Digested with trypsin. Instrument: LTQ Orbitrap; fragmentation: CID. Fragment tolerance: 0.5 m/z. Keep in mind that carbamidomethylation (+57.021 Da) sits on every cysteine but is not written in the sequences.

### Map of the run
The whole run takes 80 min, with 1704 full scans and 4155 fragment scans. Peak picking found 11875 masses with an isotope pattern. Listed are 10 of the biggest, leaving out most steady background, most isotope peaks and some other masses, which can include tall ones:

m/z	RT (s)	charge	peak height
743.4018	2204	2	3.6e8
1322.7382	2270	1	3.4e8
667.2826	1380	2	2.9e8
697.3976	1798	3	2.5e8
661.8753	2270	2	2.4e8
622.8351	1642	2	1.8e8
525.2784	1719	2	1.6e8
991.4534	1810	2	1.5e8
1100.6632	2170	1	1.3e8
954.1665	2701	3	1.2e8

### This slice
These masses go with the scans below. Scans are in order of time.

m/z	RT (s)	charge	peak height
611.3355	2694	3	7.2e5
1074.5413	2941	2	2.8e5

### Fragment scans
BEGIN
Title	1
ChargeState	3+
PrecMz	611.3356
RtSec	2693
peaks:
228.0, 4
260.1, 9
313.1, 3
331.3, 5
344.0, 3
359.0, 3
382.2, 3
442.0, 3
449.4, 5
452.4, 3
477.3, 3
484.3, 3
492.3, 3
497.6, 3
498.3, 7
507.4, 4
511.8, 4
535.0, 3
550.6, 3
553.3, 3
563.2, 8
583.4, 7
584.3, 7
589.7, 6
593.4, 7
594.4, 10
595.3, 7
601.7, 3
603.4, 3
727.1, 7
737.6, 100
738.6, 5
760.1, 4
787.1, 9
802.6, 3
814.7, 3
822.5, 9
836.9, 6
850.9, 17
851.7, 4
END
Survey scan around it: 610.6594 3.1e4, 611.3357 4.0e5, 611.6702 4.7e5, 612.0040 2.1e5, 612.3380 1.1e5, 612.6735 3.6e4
First choice: MGAVPPYTITLSHIFGK 0.90
Marked peaks: 737.6 (y13^2), 787.1 (y14^2), 822.5 (y15^2), 850.9 (y16^2), 260.1 (b3), 359.0 (b4), 553.3 (b6), 583.4 (y5-H2O), 584.3 (y5-NH3)

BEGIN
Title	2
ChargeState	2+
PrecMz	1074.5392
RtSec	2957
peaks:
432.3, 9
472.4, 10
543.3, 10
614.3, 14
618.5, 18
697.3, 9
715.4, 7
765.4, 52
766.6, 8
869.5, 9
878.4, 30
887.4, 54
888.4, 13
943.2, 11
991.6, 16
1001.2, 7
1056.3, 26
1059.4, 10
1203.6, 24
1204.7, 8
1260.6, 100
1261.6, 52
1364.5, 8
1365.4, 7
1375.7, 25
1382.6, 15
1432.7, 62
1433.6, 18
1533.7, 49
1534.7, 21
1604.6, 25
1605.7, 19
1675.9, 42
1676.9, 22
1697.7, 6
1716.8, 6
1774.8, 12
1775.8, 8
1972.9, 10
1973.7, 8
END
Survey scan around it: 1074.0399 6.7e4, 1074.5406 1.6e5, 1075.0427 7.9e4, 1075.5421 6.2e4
First choice: SSLQQDGTVEQSVSSGLVNGR 0.40
Marked peaks: 1432.7 (y14), 1604.6 (y16), 1260.6 (b12), 1533.7 (b15), 543.3 (y11-H2O^2), 1774.8 (a18), 1261.6 (b12+i), 1433.6 (y14+i), 1534.7 (b15+i), 1605.7 (y16+i)

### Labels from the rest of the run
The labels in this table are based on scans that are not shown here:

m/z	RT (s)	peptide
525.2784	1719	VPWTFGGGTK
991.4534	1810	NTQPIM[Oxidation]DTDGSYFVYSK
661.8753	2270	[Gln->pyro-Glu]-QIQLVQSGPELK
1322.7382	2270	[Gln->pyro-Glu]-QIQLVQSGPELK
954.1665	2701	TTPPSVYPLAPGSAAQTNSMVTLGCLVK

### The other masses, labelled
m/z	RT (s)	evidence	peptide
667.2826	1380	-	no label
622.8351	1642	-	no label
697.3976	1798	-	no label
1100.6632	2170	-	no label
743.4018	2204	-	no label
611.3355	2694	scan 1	MGAVPPYTITLSHIFGK
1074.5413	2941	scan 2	SSLQQDGTVEQSVSSGLVNGR (only a guess)